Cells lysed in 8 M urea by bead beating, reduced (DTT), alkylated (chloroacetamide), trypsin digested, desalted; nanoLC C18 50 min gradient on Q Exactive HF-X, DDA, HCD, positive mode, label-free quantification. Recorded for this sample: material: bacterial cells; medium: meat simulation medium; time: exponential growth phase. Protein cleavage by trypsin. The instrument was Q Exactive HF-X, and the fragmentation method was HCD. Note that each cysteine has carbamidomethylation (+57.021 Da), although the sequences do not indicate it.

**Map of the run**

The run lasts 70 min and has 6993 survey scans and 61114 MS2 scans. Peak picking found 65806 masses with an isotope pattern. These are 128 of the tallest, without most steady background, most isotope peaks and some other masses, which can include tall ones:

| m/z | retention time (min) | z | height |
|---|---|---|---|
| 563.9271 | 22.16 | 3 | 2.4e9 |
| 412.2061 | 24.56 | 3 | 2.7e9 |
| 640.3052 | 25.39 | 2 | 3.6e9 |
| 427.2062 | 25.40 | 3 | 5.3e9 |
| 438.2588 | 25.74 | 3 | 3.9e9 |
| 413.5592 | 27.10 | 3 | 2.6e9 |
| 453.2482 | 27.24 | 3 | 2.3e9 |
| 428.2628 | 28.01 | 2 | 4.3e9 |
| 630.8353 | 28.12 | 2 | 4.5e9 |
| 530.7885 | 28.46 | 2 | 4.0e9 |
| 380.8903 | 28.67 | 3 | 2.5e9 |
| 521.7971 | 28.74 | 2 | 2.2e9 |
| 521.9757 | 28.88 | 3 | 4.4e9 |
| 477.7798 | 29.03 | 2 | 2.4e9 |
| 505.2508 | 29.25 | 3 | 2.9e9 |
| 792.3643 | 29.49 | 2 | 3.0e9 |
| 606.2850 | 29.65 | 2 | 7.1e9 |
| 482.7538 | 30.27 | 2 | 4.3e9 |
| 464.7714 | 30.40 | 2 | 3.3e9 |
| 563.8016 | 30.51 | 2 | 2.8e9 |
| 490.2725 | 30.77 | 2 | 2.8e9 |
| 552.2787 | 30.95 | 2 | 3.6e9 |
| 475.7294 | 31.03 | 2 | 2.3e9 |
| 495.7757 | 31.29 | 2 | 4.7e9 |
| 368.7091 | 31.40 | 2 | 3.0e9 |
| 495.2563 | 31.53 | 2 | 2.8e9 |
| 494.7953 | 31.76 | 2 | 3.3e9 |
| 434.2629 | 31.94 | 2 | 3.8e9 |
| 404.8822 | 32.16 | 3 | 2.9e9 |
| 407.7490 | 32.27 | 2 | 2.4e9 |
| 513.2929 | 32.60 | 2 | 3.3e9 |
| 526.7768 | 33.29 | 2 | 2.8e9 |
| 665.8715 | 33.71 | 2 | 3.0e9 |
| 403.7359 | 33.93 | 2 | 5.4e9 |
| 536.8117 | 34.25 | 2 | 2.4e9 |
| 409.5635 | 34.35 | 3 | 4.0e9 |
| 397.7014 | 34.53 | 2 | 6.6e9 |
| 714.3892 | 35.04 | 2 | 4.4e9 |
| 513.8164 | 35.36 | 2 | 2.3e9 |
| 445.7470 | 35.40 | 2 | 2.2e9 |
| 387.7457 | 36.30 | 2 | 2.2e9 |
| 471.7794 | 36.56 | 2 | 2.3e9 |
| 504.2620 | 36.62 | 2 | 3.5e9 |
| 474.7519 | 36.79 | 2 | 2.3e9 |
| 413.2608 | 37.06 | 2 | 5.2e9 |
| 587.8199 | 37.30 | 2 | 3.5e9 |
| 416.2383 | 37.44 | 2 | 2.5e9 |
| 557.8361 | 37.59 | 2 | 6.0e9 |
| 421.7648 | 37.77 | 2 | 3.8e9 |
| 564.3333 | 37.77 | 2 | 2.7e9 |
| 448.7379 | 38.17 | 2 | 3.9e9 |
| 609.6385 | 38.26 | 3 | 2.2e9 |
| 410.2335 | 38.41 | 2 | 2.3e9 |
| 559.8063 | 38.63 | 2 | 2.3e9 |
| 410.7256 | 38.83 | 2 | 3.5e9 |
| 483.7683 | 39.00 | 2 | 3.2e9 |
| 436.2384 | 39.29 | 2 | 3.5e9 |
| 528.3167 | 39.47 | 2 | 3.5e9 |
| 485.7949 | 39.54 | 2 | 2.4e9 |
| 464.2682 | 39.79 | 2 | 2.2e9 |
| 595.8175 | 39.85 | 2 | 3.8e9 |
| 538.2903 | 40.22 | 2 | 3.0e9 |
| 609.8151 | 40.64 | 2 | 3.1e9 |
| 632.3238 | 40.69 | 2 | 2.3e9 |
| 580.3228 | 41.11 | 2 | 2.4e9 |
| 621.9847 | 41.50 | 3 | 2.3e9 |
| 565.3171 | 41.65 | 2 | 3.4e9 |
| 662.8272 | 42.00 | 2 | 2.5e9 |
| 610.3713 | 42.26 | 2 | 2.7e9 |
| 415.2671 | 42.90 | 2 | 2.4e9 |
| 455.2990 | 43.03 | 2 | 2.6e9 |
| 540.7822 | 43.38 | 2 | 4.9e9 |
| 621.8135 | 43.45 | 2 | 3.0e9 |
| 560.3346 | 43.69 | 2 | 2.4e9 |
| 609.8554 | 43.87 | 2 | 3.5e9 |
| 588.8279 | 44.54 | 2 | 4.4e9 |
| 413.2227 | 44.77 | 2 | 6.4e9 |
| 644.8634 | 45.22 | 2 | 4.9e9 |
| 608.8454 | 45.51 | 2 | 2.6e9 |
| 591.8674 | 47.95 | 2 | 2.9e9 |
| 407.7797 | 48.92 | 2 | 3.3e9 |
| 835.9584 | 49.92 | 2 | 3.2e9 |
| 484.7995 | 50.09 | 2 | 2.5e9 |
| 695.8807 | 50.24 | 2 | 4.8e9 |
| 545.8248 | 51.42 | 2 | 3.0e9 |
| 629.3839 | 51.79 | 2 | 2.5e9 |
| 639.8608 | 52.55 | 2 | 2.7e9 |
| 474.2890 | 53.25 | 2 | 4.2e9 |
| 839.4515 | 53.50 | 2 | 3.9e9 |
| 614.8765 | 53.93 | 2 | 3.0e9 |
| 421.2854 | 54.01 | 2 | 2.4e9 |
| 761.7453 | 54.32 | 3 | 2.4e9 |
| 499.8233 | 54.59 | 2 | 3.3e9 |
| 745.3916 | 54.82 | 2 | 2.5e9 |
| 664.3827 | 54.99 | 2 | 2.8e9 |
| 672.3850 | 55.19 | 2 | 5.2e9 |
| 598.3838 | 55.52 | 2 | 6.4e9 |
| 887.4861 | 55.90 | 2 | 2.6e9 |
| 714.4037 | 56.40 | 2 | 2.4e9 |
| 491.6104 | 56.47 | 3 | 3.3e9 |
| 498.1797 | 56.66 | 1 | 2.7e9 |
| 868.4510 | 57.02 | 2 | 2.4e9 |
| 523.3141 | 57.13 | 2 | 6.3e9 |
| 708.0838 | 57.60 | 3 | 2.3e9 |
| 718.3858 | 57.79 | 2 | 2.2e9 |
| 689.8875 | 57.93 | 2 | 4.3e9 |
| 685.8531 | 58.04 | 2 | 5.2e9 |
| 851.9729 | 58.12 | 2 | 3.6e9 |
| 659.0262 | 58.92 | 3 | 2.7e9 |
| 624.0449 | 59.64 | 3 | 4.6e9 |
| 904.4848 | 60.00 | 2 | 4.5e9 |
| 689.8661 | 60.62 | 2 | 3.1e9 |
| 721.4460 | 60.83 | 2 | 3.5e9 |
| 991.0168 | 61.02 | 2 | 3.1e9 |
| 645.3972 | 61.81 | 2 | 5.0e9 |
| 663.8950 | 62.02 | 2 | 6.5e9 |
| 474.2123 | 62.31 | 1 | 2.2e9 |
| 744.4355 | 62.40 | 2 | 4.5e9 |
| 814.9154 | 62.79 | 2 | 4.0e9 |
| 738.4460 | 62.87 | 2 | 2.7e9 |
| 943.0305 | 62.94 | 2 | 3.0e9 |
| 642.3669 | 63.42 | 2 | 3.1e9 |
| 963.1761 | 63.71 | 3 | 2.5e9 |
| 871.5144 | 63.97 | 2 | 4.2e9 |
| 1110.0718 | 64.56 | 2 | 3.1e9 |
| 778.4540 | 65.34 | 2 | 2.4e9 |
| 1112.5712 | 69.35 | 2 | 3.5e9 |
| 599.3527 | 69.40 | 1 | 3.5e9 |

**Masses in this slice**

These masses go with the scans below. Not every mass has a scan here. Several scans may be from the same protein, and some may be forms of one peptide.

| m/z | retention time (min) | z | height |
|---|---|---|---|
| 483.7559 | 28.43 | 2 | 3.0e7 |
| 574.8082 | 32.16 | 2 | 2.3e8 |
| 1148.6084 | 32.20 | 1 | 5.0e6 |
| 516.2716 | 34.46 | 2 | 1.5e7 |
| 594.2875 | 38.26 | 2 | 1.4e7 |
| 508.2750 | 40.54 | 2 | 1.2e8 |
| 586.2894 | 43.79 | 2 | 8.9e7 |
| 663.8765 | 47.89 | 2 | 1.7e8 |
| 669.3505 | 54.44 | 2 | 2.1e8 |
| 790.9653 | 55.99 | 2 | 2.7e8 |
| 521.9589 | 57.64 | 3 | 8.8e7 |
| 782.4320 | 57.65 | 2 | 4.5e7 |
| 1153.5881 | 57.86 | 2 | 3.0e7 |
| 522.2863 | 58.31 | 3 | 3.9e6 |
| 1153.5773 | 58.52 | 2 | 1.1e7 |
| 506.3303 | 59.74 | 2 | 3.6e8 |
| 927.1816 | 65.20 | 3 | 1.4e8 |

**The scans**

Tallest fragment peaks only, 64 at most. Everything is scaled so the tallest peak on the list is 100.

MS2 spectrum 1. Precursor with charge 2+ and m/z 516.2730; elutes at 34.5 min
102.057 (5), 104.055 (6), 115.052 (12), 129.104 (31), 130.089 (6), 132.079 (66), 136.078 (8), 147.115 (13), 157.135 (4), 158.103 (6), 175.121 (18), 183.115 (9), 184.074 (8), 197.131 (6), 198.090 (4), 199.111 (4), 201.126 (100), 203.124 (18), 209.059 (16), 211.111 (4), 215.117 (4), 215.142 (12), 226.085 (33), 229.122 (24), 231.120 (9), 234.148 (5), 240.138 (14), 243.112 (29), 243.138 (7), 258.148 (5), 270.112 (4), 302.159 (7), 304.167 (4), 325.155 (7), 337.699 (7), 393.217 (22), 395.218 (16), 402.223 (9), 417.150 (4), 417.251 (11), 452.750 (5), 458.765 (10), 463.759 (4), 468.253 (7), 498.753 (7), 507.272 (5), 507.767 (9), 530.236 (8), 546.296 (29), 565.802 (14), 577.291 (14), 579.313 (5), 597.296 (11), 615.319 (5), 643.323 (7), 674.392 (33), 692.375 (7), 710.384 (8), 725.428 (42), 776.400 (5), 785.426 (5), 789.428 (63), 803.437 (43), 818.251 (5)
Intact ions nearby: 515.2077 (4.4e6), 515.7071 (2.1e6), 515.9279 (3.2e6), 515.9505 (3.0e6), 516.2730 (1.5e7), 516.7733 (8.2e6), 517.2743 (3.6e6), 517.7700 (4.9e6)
Peak annotations: {"y1": 147.115, "y6": 692.375, "y7": 789.428, "y7++": 395.218, "b2": 243.112, "y1-H2O": 129.104, "y1-NH3": 130.089, "y7-CH4SO": 725.428, "b2-NH3": 226.085, "a2": 215.117, "immonium M": 104.055}
Rank 1: NQPGDM[+15.9949]LLK (90%)
From: Acetolactate synthase AlsS (CKN69_12080, A0A5F0MCT4)

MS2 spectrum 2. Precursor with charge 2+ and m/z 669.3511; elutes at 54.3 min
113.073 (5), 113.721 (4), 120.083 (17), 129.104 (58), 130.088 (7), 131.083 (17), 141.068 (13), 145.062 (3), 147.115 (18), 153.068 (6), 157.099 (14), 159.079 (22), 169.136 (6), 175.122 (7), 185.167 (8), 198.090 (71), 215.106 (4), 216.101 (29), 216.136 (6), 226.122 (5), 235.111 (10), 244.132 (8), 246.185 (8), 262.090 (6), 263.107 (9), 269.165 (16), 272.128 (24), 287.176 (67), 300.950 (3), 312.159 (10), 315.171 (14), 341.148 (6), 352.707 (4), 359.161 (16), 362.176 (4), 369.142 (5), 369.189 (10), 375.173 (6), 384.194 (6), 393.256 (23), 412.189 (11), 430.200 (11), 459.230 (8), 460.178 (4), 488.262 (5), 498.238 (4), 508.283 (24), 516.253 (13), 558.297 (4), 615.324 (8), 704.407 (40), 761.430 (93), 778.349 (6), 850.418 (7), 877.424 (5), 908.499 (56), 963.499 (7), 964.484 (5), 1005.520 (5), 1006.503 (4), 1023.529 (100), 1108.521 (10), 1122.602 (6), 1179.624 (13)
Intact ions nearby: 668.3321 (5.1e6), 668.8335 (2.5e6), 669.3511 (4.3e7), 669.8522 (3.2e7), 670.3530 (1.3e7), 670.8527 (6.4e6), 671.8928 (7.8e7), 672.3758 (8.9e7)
Peak annotations: {"y1": 147.115, "y2": 246.185, "y3": 393.256, "y4": 508.283, "y6": 704.407, "y6++": 352.707, "y7": 761.430, "y8": 908.499, "y9": 1023.529, "y10": 1122.602, "y11": 1179.624, "b2": 159.079, "b3": 216.101, "b4": 315.171, "b5": 430.200, "y1-H2O": 129.104, "y1-NH3": 130.088, "y9-H2O": 1005.520, "y9-NH3": 1006.503, "b2-H2O": 141.068, "b3-H2O": 198.090, "b5-H2O": 412.189, "a2": 131.083, "a4": 287.176, "internal SG": 145.062, "internal GV": 157.099, "internal VD": 215.106, "internal SGV-H2O": 226.122, "internal DF-CO": 235.111, "internal SGV": 244.132, "internal DF": 263.107, "internal GVD": 272.128, "internal PVD": 312.159, "internal SGVD": 359.161, "internal VDF": 362.176, "internal PVDF": 459.230, "internal PVDFV": 558.297, "immonium F": 120.083}
Rank 1: ASGVDFGPVDFVK (99%)
From: Acetolactate synthase AlsS (CKN69_12080, A0A5F0MCT4)

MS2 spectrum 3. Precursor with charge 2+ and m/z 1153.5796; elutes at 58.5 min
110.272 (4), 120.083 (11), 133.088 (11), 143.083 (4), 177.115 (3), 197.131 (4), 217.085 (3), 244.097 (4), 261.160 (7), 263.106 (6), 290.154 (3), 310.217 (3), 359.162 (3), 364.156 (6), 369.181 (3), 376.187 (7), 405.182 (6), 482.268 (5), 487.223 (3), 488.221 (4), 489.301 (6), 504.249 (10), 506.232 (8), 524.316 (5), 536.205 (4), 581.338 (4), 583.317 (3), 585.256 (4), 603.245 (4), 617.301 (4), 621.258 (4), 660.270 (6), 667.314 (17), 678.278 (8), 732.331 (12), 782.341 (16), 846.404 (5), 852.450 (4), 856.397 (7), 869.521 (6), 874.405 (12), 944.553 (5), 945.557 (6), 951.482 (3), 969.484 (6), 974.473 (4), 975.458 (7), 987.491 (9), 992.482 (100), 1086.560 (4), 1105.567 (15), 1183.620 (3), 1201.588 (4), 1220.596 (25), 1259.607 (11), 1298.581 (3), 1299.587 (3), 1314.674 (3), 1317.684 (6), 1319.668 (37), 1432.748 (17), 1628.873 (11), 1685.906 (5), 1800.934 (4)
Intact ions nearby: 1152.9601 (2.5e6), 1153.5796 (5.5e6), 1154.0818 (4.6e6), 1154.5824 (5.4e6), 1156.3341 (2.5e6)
Peak annotations: {"y2": 261.160, "y3": 376.187, "y4": 504.249, "y5": 667.314, "y6": 782.341, "y8": 992.482, "y9": 1105.567, "y10": 1220.596, "y11": 1319.668, "y12": 1432.748, "y14": 1628.873, "y15": 1685.906, "y16": 1800.934, "b2": 143.083, "b3": 290.154, "b4": 405.182, "b5": 506.232, "b6": 621.258, "b7": 678.278, "b9": 874.405, "b10": 987.491, "b11": 1086.560, "b12": 1201.588, "b13": 1314.674, "y3-NH3": 359.162, "y4-NH3": 487.223, "y8-H2O": 974.473, "y8-NH3": 975.458, "b5-H2O": 488.221, "b6-H2O": 603.245, "b7-H2O": 660.270, "b9-H2O": 856.397, "b10-H2O": 969.484, "internal PV": 197.131, "internal DT": 217.085, "internal QD": 244.097, "internal FD": 263.106, "internal PVI": 310.217, "internal FDT": 364.156, "internal N[+0.9840]GPV": 369.181, "internal PVIVD": 524.316, "internal PIDYQ": 617.301, "internal PIDYQD": 732.331, "immonium F": 120.083}
Rank 1: AAFDTN[+0.9840]GPVIVDIPIDYQDNK (99%)
From: Acetolactate synthase AlsS (CKN69_12080, A0A5F0MCT4)

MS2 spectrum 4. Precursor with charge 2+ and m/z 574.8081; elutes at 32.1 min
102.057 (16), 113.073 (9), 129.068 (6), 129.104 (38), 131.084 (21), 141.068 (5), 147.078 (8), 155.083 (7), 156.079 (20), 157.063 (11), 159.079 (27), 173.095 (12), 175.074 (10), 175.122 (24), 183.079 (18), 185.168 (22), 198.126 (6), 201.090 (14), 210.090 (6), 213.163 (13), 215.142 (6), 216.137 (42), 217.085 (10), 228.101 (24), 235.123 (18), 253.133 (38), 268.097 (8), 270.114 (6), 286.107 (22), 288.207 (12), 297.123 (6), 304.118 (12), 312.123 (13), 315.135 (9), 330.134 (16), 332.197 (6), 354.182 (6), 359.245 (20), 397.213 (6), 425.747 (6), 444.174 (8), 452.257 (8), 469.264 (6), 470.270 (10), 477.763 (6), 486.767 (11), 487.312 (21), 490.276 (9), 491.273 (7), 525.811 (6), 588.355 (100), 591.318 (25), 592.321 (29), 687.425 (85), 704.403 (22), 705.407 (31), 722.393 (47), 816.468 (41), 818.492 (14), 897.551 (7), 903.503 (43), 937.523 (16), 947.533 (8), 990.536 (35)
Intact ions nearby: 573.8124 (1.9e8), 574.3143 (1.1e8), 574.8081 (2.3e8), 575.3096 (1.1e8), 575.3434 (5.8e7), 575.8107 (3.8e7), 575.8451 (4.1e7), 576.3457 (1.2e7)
Peak annotations: {"y1": 175.122, "y2": 288.207, "y3": 359.245, "y5": 588.355, "y6": 687.425, "y7": 816.468, "y8": 903.503, "y8++": 452.257, "y9": 990.536, "b2": 159.079, "y9-H2O++": 486.767, "b2-H2O": 141.068, "b3-H2O": 228.101, "b4-H2O": 315.135, "b5-H2O": 444.174, "a2": 131.084, "internal SS-CO": 147.078, "internal SS-H2O": 157.063, "internal SS": 175.074, "internal SE": 217.085, "internal SSE-H2O": 286.107, "internal SSE": 304.118, "immonium E": 102.057}
Rank 1: ASSSEVTQAIR (99%)
From: Acetolactate synthase AlsS (CKN69_12080, A0A5F0MCT4)
Probably co-isolated: EAEIITSAGQK (2+, m/z 573.81): b2 201.090, b3 330.134, y3 332.197, y6 591.318, y7 704.403

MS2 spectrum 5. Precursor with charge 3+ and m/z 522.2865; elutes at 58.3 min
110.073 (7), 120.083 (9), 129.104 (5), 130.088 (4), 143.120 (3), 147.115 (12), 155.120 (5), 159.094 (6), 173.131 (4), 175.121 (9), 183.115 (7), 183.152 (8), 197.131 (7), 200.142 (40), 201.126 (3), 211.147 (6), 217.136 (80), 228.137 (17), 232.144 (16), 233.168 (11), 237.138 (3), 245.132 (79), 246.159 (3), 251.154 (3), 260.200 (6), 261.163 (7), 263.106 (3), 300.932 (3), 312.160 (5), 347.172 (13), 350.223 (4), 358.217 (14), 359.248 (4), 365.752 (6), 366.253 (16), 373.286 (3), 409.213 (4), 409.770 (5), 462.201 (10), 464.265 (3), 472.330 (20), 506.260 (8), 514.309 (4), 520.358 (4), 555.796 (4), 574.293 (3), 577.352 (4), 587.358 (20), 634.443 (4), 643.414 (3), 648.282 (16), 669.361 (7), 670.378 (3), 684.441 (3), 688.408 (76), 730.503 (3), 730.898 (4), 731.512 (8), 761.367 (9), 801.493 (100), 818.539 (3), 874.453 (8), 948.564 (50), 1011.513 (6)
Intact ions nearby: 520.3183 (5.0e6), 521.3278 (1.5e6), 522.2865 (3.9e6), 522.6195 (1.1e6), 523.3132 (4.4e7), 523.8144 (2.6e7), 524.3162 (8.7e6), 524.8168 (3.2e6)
Peak annotations: {"y1": 175.121, "y2": 232.144, "y3": 347.172, "y4": 462.201, "y5": 648.282, "y6": 761.367, "y7": 874.453, "y8": 1011.513, "y8++": 506.260, "y9++": 555.796, "y11++": 669.361, "b2": 228.137, "a2": 200.142, "internal IVH": 350.223, "internal NIVH": 464.265, "immonium H": 110.073, "immonium W": 159.094}
Rank 1: NLNIVHLIWN[+0.9840]DGR (99%)
From: Acetolactate synthase AlsS (CKN69_12080, A0A5F0MCT4)

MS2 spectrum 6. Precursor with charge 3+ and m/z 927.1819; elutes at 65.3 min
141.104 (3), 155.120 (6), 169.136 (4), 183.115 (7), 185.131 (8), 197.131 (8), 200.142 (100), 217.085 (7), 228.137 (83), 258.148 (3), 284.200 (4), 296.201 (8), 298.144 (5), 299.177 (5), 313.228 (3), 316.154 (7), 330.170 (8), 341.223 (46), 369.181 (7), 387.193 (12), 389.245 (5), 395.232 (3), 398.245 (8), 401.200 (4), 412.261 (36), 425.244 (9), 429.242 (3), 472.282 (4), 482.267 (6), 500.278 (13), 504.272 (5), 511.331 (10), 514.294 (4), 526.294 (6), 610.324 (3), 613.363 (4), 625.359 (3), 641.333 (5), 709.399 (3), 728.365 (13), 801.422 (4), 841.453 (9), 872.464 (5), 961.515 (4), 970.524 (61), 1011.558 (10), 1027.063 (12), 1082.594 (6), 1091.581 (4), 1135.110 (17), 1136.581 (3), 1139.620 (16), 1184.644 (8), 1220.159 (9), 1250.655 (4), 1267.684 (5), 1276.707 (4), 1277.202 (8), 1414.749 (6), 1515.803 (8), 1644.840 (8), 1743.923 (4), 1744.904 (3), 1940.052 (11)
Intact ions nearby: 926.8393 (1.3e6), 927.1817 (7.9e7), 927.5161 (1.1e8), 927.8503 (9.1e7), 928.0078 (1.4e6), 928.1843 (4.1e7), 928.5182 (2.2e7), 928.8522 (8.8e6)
Peak annotations: {"y3": 389.245, "y4": 504.272, "y5": 641.333, "y6": 728.365, "y7": 841.453, "y9": 1011.558, "y10": 1082.594, "y11": 1139.620, "y12": 1267.684, "y13": 1414.749, "y14": 1515.803, "y15": 1644.840, "y16": 1743.923, "y16++": 872.464, "y18": 1940.052, "y18++": 970.524, "y19++": 1027.063, "y20++": 1091.581, "y21++": 1135.110, "y22++": 1184.644, "y23++": 1220.159, "y24++": 1276.707, "b2": 228.137, "b3": 341.223, "b4": 412.261, "b5": 511.331, "y2-H2O": 258.148, "y12-NH3": 1250.655, "y18-H2O++": 961.515, "b4-NH3": 395.232, "b7-H2O": 709.399, "a2": 200.142, "a3": 313.228, "internal PV-CO": 169.136, "internal IA": 185.131, "internal PV": 197.131, "internal SE": 217.085, "internal IAV": 284.200, "internal PVV": 296.201, "internal VSE-H2O": 298.144, "internal GAGI": 299.177, "internal VSE": 316.154, "internal SEI": 330.170, "internal AVSE": 387.193, "internal PVVE": 425.244, "internal VSEI": 429.242, "internal PVVET": 526.294, "y24++ isotope": 1277.202}
Rank 1: NIIAVSEIPVVETFQGAGIISHDLEK (99%)
From: Acetolactate synthase AlsS (CKN69_12080, A0A5F0MCT4)

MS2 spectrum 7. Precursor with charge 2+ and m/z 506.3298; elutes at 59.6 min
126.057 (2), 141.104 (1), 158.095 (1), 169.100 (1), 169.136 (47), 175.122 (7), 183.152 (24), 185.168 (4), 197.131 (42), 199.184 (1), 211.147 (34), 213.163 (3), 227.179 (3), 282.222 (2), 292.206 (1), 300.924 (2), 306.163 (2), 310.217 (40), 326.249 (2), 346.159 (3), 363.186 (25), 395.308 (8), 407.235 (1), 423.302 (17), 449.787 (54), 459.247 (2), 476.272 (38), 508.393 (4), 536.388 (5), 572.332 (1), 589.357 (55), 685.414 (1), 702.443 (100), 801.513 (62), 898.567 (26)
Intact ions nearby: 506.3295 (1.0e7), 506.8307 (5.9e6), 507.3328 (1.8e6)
Peak annotations: {"y1": 175.122, "y2": 306.163, "y3": 363.186, "y4": 476.272, "y5": 589.357, "y6": 702.443, "y7": 801.513, "y8": 898.567, "y8++": 449.787, "b2": 211.147, "b3": 310.217, "b4": 423.302, "b5": 536.388, "y1-NH3": 158.095, "y3-NH3": 346.159, "y4-NH3": 459.247, "y5-NH3": 572.332, "y6-NH3": 685.414, "b3-H2O": 292.206, "a2": 183.152, "a3": 282.222, "a4": 395.308, "a5": 508.393, "internal PV-CO": 169.136, "internal VL-CO": 185.168, "internal PV": 197.131, "internal LL-CO": 199.184, "internal VL": 213.163, "internal LL": 227.179, "internal VLL": 326.249}
Rank 1: LPVLLLGMR (99%)
From: Acetolactate synthase AlsS (CKN69_12080, A0A5F0MCT4)

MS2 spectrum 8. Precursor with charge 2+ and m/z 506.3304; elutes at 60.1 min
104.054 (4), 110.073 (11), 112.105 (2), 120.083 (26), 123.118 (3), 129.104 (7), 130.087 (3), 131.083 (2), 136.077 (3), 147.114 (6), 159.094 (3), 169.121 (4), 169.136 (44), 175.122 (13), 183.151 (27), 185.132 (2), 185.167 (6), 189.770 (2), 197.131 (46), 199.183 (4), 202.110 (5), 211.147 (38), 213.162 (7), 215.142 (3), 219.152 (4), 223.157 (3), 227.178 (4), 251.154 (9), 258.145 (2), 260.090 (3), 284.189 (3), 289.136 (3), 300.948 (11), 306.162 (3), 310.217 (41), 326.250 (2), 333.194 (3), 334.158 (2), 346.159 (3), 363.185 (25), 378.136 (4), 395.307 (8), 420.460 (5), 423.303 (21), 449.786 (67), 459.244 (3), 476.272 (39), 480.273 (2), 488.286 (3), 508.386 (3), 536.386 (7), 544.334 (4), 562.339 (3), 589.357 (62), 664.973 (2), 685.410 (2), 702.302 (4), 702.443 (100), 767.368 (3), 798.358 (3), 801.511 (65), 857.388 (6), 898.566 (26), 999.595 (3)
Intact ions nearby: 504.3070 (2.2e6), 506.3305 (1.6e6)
The same precursor as scan 7 and at about the same time. Shared peaks include scan 7's y2, y3, y4, y5, y6, y7, y8 and y8++.
Peak annotations: {"y1": 175.122, "y2": 306.162, "y3": 363.185, "y4": 476.272, "y5": 589.357, "y6": 702.443, "y7": 801.511, "y8": 898.566, "y8++": 449.786, "b2": 211.147, "b3": 310.217, "b4": 423.303, "b5": 536.386, "y2-NH3": 289.136, "y3-NH3": 346.159, "y4-NH3": 459.244, "y6-NH3": 685.410, "a2": 183.151, "a4": 395.307, "internal PV-CO": 169.136, "internal VL-CO": 185.167, "internal PV": 197.131, "internal LL-CO": 199.183, "internal VL": 213.162, "internal LL": 227.178, "internal VLL": 326.250, "immonium M": 104.054}
Rank 1: LPVLLLGMR (99%)
From: Acetolactate synthase AlsS (CKN69_12080, A0A5F0MCT4)

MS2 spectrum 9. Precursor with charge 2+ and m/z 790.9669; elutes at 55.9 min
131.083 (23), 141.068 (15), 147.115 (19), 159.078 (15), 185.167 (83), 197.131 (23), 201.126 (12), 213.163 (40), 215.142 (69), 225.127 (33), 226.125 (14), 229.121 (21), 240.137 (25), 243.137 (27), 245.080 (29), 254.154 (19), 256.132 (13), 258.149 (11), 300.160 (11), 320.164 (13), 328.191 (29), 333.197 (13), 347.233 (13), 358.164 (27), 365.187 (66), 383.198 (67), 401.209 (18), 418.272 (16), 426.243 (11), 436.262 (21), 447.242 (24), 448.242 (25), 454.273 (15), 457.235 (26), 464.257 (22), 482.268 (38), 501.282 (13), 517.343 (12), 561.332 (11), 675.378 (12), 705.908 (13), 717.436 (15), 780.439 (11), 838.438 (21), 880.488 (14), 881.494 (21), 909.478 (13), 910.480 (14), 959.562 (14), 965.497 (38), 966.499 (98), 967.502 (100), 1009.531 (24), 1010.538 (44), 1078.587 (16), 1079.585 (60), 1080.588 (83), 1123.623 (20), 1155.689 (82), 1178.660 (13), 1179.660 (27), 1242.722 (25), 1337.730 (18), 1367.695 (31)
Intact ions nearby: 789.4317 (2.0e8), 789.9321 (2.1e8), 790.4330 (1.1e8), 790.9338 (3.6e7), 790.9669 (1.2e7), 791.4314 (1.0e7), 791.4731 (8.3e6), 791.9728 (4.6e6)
Peak annotations: {"y6": 717.436, "y8": 959.562, "y10": 1155.689, "y11": 1242.722, "y13++": 705.908, "b5": 426.243}
Rank 1: LGPASPVEITLLSQR (90%)
From: Acetolactate synthase AlsS (CKN69_12080, A0A5F0MCT4)
Probably co-isolated: VLDEIETFDVASIK (2+, m/z 789.93): y1 147.115, b2 213.163, b3 328.191, y3 347.233, y4 418.272, b4 457.235, y5 517.343, y8 880.488, y9 1009.531

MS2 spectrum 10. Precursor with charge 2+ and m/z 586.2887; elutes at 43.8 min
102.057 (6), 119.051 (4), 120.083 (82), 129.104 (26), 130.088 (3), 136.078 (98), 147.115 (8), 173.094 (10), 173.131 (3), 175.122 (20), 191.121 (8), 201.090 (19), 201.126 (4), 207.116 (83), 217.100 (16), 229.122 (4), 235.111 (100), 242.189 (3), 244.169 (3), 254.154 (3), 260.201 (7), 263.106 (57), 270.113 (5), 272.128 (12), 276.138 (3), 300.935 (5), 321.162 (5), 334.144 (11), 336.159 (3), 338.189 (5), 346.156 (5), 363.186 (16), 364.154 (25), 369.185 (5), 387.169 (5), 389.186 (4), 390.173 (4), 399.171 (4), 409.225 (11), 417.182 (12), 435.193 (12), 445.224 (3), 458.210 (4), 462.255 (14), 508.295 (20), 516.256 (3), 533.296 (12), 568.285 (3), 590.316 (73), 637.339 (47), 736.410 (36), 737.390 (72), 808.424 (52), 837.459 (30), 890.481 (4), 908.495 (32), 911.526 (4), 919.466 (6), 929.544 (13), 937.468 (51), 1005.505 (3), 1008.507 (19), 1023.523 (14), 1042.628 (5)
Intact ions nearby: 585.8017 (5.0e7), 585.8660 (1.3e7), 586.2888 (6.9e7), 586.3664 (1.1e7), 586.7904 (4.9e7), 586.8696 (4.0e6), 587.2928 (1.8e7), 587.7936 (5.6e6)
Peak annotations: {"y1": 175.122, "y3": 363.186, "y4": 462.255, "y5": 533.296, "y6": 590.316, "y7": 737.390, "y8": 808.424, "y9": 937.468, "y10": 1008.507, "b2": 235.111, "b3": 364.154, "b4": 435.193, "y3-NH3": 346.156, "y4-NH3": 445.224, "y9-H2O": 919.466, "b2-H2O": 217.100, "b4-H2O": 417.182, "a2": 207.116, "a3": 336.159, "internal AE-CO": 173.094, "internal AE": 201.090, "internal AEA": 272.128, "internal AFG": 276.138, "immonium E": 102.057, "immonium F": 120.083, "immonium Y": 136.078}
Rank 1: YAEAFGAVGMR (99%)
From: Acetolactate synthase AlsS (CKN69_12080, A0A5F0MCT4)
Probably co-isolated: FDATVEVAYR (2+, m/z 585.80): b2 263.106, b3 334.144, y2 338.189, y3 409.225, y4 508.295, y5 637.339, y6 736.410, y7 837.459, y8 908.495, y9 1023.523

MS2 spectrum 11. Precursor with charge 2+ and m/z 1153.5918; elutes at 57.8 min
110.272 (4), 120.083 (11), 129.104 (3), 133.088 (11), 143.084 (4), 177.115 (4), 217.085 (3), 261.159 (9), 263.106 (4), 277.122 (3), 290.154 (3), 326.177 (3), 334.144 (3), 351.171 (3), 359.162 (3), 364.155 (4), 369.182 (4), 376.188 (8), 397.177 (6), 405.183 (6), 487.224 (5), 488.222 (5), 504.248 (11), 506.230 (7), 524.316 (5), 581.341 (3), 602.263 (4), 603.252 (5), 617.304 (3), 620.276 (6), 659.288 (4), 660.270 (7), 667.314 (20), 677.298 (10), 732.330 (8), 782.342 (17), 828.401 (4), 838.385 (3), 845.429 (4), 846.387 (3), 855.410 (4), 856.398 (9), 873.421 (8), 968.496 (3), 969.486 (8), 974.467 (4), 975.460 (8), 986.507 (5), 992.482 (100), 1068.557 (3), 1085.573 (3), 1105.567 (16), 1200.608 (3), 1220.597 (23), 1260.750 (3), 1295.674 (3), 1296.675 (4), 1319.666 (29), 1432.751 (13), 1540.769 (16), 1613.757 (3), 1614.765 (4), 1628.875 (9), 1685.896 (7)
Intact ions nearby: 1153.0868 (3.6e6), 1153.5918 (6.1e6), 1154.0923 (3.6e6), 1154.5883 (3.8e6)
Peak annotations: {"y2": 261.159, "y3": 376.188, "y4": 504.248, "y5": 667.314, "y6": 782.342, "y8": 992.482, "y9": 1105.567, "y10": 1220.597, "y11": 1319.666, "y12": 1432.751, "y14": 1628.875, "y15": 1685.896, "b2": 143.084, "b3": 290.154, "b4": 405.183, "b5": 506.230, "b6": 620.276, "b7": 677.298, "b9": 873.421, "b10": 986.507, "b11": 1085.573, "b12": 1200.608, "y1-H2O": 129.104, "y3-NH3": 359.162, "y4-NH3": 487.224, "y8-H2O": 974.467, "y8-NH3": 975.460, "b5-H2O": 488.222, "b6-H2O": 602.263, "b6-NH3": 603.252, "b7-H2O": 659.288, "b7-NH3": 660.270, "b9-H2O": 855.410, "b9-NH3": 856.398, "b10-H2O": 968.496, "b10-NH3": 969.486, "b11-NH3": 1068.557, "b13-H2O": 1295.674, "b13-NH3": 1296.675, "a9": 845.429, "internal DT": 217.085, "internal FD": 263.106, "internal DIP": 326.177, "internal AFD": 334.144, "internal FDT": 364.155, "internal PVIVD": 524.316, "internal PIDYQ": 617.304, "internal PIDYQD": 732.330, "immonium F": 120.083}
Rank 1: AAFDTNGPVIVDIPIDYQDNK picked at isotope +1 (99%)
From: Acetolactate synthase AlsS (CKN69_12080, A0A5F0MCT4)

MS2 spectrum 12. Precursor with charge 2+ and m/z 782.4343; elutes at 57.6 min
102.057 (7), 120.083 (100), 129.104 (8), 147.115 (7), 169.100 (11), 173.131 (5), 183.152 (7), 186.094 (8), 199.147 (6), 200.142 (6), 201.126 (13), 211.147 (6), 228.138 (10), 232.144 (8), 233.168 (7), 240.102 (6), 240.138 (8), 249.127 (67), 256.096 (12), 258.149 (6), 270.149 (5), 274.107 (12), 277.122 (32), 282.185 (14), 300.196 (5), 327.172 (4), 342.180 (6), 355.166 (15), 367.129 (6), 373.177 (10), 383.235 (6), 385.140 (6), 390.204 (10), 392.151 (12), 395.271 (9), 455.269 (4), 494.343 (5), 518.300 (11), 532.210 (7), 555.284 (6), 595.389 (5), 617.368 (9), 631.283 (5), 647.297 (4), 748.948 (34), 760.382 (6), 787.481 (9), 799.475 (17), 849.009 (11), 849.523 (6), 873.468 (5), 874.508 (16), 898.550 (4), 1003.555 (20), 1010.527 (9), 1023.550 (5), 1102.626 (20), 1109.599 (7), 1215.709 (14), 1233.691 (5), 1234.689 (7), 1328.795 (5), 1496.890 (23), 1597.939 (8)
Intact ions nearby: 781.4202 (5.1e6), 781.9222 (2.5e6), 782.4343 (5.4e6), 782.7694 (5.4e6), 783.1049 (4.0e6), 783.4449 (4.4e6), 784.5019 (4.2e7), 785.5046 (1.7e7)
Against scan 5, this peptide measures about 0.98 Da lighter. Recurring here: that scan's b2 and y2. Shifted by that mass: that scan's y5 to 647.297, y6 to 760.382, y7 to 873.468, y8 to 1010.527.
Peak annotations: {"y2": 232.144, "y5": 647.297, "y6": 760.382, "y7": 873.468, "y8": 1010.527, "y9": 1109.599, "b2": 228.138, "b3": 342.180, "b4": 455.269, "a2": 200.142}
Rank 1: NLNIVHLIWNDGR (90%)
From: Acetolactate synthase AlsS (CKN69_12080, A0A5F0MCT4)

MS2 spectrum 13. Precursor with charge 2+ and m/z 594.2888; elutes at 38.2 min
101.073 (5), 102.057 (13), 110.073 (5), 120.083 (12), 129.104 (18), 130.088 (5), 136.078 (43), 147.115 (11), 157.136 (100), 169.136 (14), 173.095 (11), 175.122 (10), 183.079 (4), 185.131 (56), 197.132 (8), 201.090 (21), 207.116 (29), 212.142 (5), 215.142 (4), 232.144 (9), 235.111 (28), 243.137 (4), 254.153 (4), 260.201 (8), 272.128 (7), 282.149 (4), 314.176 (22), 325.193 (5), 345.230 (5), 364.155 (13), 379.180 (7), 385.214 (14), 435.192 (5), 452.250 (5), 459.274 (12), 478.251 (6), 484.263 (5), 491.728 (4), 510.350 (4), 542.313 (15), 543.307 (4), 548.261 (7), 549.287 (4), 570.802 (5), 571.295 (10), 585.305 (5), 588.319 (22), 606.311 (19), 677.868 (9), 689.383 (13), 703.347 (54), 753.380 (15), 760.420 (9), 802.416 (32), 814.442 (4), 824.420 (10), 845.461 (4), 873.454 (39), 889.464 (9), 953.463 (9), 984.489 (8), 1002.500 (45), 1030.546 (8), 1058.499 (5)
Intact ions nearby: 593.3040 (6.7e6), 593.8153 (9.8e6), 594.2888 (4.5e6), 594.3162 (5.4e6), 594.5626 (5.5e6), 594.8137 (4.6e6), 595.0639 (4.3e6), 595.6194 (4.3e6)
Compared with scan 10, this peptide measures about 16.00 Da heavier. Recurring here: that scan's b2, b3, b4 and y1. Shifted by that mass: that scan's y3 to 379.180, y4 to 478.251, y5 to 549.287, y6 to 606.311, y7 to 753.380.
Peak annotations: {"y1": 175.122, "y3": 379.180, "y4": 478.251, "y5": 549.287, "y6": 606.311, "y7": 753.380, "y8": 824.420, "y9": 953.463, "b2": 235.111, "b3": 364.155, "b4": 435.192, "y6-CH4SO": 542.313, "y7-CH4SO": 689.383, "y8-CH4SO": 760.420, "y9-CH4SO": 889.464, "a2": 207.116, "internal AEA": 272.128, "immonium E": 102.057, "immonium F": 120.083, "immonium Y": 136.078}
Rank 1: YAEAFGAVGM[+15.9949]R (99%)
From: Acetolactate synthase AlsS (CKN69_12080, A0A5F0MCT4)

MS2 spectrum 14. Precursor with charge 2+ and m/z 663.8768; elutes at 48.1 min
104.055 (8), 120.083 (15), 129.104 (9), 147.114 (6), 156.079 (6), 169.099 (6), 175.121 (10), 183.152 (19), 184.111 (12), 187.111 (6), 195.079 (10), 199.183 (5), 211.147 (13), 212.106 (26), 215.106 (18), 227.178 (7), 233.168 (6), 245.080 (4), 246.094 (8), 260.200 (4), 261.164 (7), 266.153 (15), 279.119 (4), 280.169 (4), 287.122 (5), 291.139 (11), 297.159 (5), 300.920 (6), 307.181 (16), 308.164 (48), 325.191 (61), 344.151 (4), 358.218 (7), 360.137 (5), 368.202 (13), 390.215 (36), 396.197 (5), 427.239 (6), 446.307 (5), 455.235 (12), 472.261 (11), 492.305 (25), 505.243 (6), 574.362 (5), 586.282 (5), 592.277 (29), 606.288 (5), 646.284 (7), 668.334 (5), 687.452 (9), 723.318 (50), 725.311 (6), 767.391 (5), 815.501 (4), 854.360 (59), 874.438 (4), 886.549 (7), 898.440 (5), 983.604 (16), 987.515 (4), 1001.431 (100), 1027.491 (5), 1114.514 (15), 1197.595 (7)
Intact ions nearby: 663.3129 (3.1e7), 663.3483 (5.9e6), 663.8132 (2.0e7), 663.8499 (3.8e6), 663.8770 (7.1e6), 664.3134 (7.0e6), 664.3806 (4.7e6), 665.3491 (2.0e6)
Peak annotations: {"y1": 147.114, "y2": 260.200, "y4": 446.307, "y5": 574.362, "y6": 687.452, "y7": 815.501, "y8": 886.549, "y9": 983.604, "y9++": 492.305, "b2": 215.106, "b3": 344.151, "y1-H2O": 129.104, "a2": 187.111}
Rank 1: VDEPAQLQSVLK (90%)
From: Acetolactate synthase AlsS (CKN69_12080, A0A5F0MCT4)
Probably co-isolated: NPIFMMSDSGAR (2+, m/z 663.31): y1 175.121, b2 212.106, b3 325.191, y4 390.215, b4 472.261, y5 505.243, y6 592.277, y7 723.318, y8 854.360, y9 1001.431, y10 1114.514

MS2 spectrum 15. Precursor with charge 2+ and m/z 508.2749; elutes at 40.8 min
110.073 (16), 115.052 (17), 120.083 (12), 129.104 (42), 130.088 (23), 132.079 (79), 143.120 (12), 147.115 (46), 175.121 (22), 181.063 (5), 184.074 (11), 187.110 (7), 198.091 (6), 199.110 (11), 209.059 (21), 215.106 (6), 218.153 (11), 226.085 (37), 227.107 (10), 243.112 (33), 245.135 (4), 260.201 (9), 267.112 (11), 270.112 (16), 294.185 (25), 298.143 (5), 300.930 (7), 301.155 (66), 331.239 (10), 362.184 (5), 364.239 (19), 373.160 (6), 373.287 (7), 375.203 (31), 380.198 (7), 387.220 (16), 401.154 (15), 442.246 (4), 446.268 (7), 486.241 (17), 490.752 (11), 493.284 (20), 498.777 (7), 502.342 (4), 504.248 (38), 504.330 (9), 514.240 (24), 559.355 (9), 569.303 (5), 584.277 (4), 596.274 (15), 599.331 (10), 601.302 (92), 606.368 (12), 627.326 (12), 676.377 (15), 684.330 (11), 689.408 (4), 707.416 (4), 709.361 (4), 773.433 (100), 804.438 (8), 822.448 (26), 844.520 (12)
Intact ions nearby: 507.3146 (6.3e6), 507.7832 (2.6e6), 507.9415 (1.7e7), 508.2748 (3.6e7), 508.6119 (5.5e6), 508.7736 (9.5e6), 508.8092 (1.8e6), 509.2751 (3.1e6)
Against scan 1, this peptide measures about 16.00 Da lighter. Recurring here: that scan's b2 and y1. Moved by the same mass, divided by the ion's charge: that scan's y6 to 676.377, y7 to 773.433, y7++ to 387.220.
Peak annotations: {"y1": 147.115, "y2": 260.201, "y3": 373.287, "y4": 504.330, "y6": 676.377, "y7": 773.433, "y7++": 387.220, "b2": 243.112, "y1-H2O": 129.104, "y1-NH3": 130.088, "y8-H2O++": 442.246, "b2-NH3": 226.085, "internal PGD": 270.112, "internal PGDM": 401.154, "internal PGDML": 514.240, "internal PGDMLL": 627.326}
Rank 1: NQPGDMLLK (99%)
From: Acetolactate synthase AlsS (CKN69_12080, A0A5F0MCT4)
Probably co-isolated: LLHELTDVPEAER (3+, m/z 507.94): y1 175.121, b3 364.239, y3 375.203, b4 493.284, y4 504.248, y5 601.302, b5 606.368, b6 707.416, b7 822.448

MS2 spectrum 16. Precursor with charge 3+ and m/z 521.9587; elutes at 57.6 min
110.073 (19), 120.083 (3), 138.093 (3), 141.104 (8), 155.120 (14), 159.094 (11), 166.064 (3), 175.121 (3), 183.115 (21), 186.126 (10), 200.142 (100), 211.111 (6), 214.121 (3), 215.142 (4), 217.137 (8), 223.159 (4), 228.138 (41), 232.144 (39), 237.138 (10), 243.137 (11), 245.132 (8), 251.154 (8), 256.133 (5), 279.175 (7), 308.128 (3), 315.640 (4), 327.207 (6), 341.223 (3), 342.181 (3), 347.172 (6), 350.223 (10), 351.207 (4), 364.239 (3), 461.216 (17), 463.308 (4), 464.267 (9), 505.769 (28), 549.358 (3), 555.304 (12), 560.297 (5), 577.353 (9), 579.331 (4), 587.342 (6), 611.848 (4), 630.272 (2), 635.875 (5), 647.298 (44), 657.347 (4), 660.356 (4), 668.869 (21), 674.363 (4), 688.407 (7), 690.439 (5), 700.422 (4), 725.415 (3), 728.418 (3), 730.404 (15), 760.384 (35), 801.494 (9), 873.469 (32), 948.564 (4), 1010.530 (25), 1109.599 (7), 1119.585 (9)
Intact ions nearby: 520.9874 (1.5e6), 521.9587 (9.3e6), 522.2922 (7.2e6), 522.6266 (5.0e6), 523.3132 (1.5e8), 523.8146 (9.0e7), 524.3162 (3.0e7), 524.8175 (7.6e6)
Same neutral mass as scan 12, at another charge and at about the same time. The peaks in common include that scan's b2, b3, y2, y5, y6, y7, y8 and y9.
Peak annotations: {"y1": 175.121, "y2": 232.144, "y3": 347.172, "y4": 461.216, "y5": 647.298, "y6": 760.384, "y7": 873.469, "y8": 1010.530, "y8++": 505.769, "y9": 1109.599, "y9++": 555.304, "y10++": 611.848, "y11++": 668.869, "y12++": 725.415, "b2": 228.138, "b3": 342.181, "y5-NH3": 630.272, "y5-NH3++": 315.640, "y11-NH3++": 660.356, "b2-NH3": 211.111, "a2": 200.142, "internal HL-CO": 223.159, "internal VH": 237.138, "internal HL": 251.154, "internal NIV": 327.207, "internal LNI": 341.223, "internal IVH": 350.223, "internal HLI": 364.239, "internal IVHL": 463.308, "internal NIVH": 464.267, "immonium H": 110.073, "immonium W": 159.094}
Rank 1: NLNIVHLIWNDGR (99%)
From: Acetolactate synthase AlsS (CKN69_12080, A0A5F0MCT4)

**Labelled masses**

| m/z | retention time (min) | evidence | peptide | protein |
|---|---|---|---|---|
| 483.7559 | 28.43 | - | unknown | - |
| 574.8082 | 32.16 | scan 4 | ASSSEVTQAIR | Acetolactate synthase AlsS (A0A5F0MCT4) |
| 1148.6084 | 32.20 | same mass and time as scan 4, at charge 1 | ASSSEVTQAIR | Acetolactate synthase AlsS (A0A5F0MCT4) |
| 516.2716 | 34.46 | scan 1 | NQPGDM[+15.9949]LLK | Acetolactate synthase AlsS (A0A5F0MCT4) |
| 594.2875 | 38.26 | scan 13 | YAEAFGAVGM[+15.9949]R | Acetolactate synthase AlsS (A0A5F0MCT4) |
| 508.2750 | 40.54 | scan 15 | NQPGDMLLK | Acetolactate synthase AlsS (A0A5F0MCT4) |
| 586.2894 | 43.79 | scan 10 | YAEAFGAVGMR | Acetolactate synthase AlsS (A0A5F0MCT4) |
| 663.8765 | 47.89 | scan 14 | VDEPAQLQSVLK | Acetolactate synthase AlsS (A0A5F0MCT4) |
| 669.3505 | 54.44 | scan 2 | ASGVDFGPVDFVK | Acetolactate synthase AlsS (A0A5F0MCT4) |
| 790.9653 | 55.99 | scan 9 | LGPASPVEITLLSQR | Acetolactate synthase AlsS (A0A5F0MCT4) |
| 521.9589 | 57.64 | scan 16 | NLNIVHLIWNDGR | Acetolactate synthase AlsS (A0A5F0MCT4) |
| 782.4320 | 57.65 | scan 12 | NLNIVHLIWNDGR | Acetolactate synthase AlsS (A0A5F0MCT4) |
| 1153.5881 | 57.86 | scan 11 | AAFDTNGPVIVDIPIDYQDNK picked at isotope +1 | Acetolactate synthase AlsS (A0A5F0MCT4) |
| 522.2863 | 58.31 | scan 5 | NLNIVHLIWN[+0.9840]DGR | Acetolactate synthase AlsS (A0A5F0MCT4) |
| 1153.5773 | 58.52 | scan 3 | AAFDTN[+0.9840]GPVIVDIPIDYQDNK | Acetolactate synthase AlsS (A0A5F0MCT4) |
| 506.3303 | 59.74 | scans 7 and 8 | LPVLLLGMR | Acetolactate synthase AlsS (A0A5F0MCT4) |
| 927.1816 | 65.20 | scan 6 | NIIAVSEIPVVETFQGAGIISHDLEK | Acetolactate synthase AlsS (A0A5F0MCT4) |

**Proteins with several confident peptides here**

- Scans 1, 2, 3, 4, 5, 6, 7, 8, 9, 10, 11, 12, 13, 14, 15 and 16: 10 peptides of Acetolactate synthase AlsS (CKN69_12080, A0A5F0MCT4). These scans cover residues 184-198, 204-249, 260-268, 459-471 and 486-542 of its 554 residues.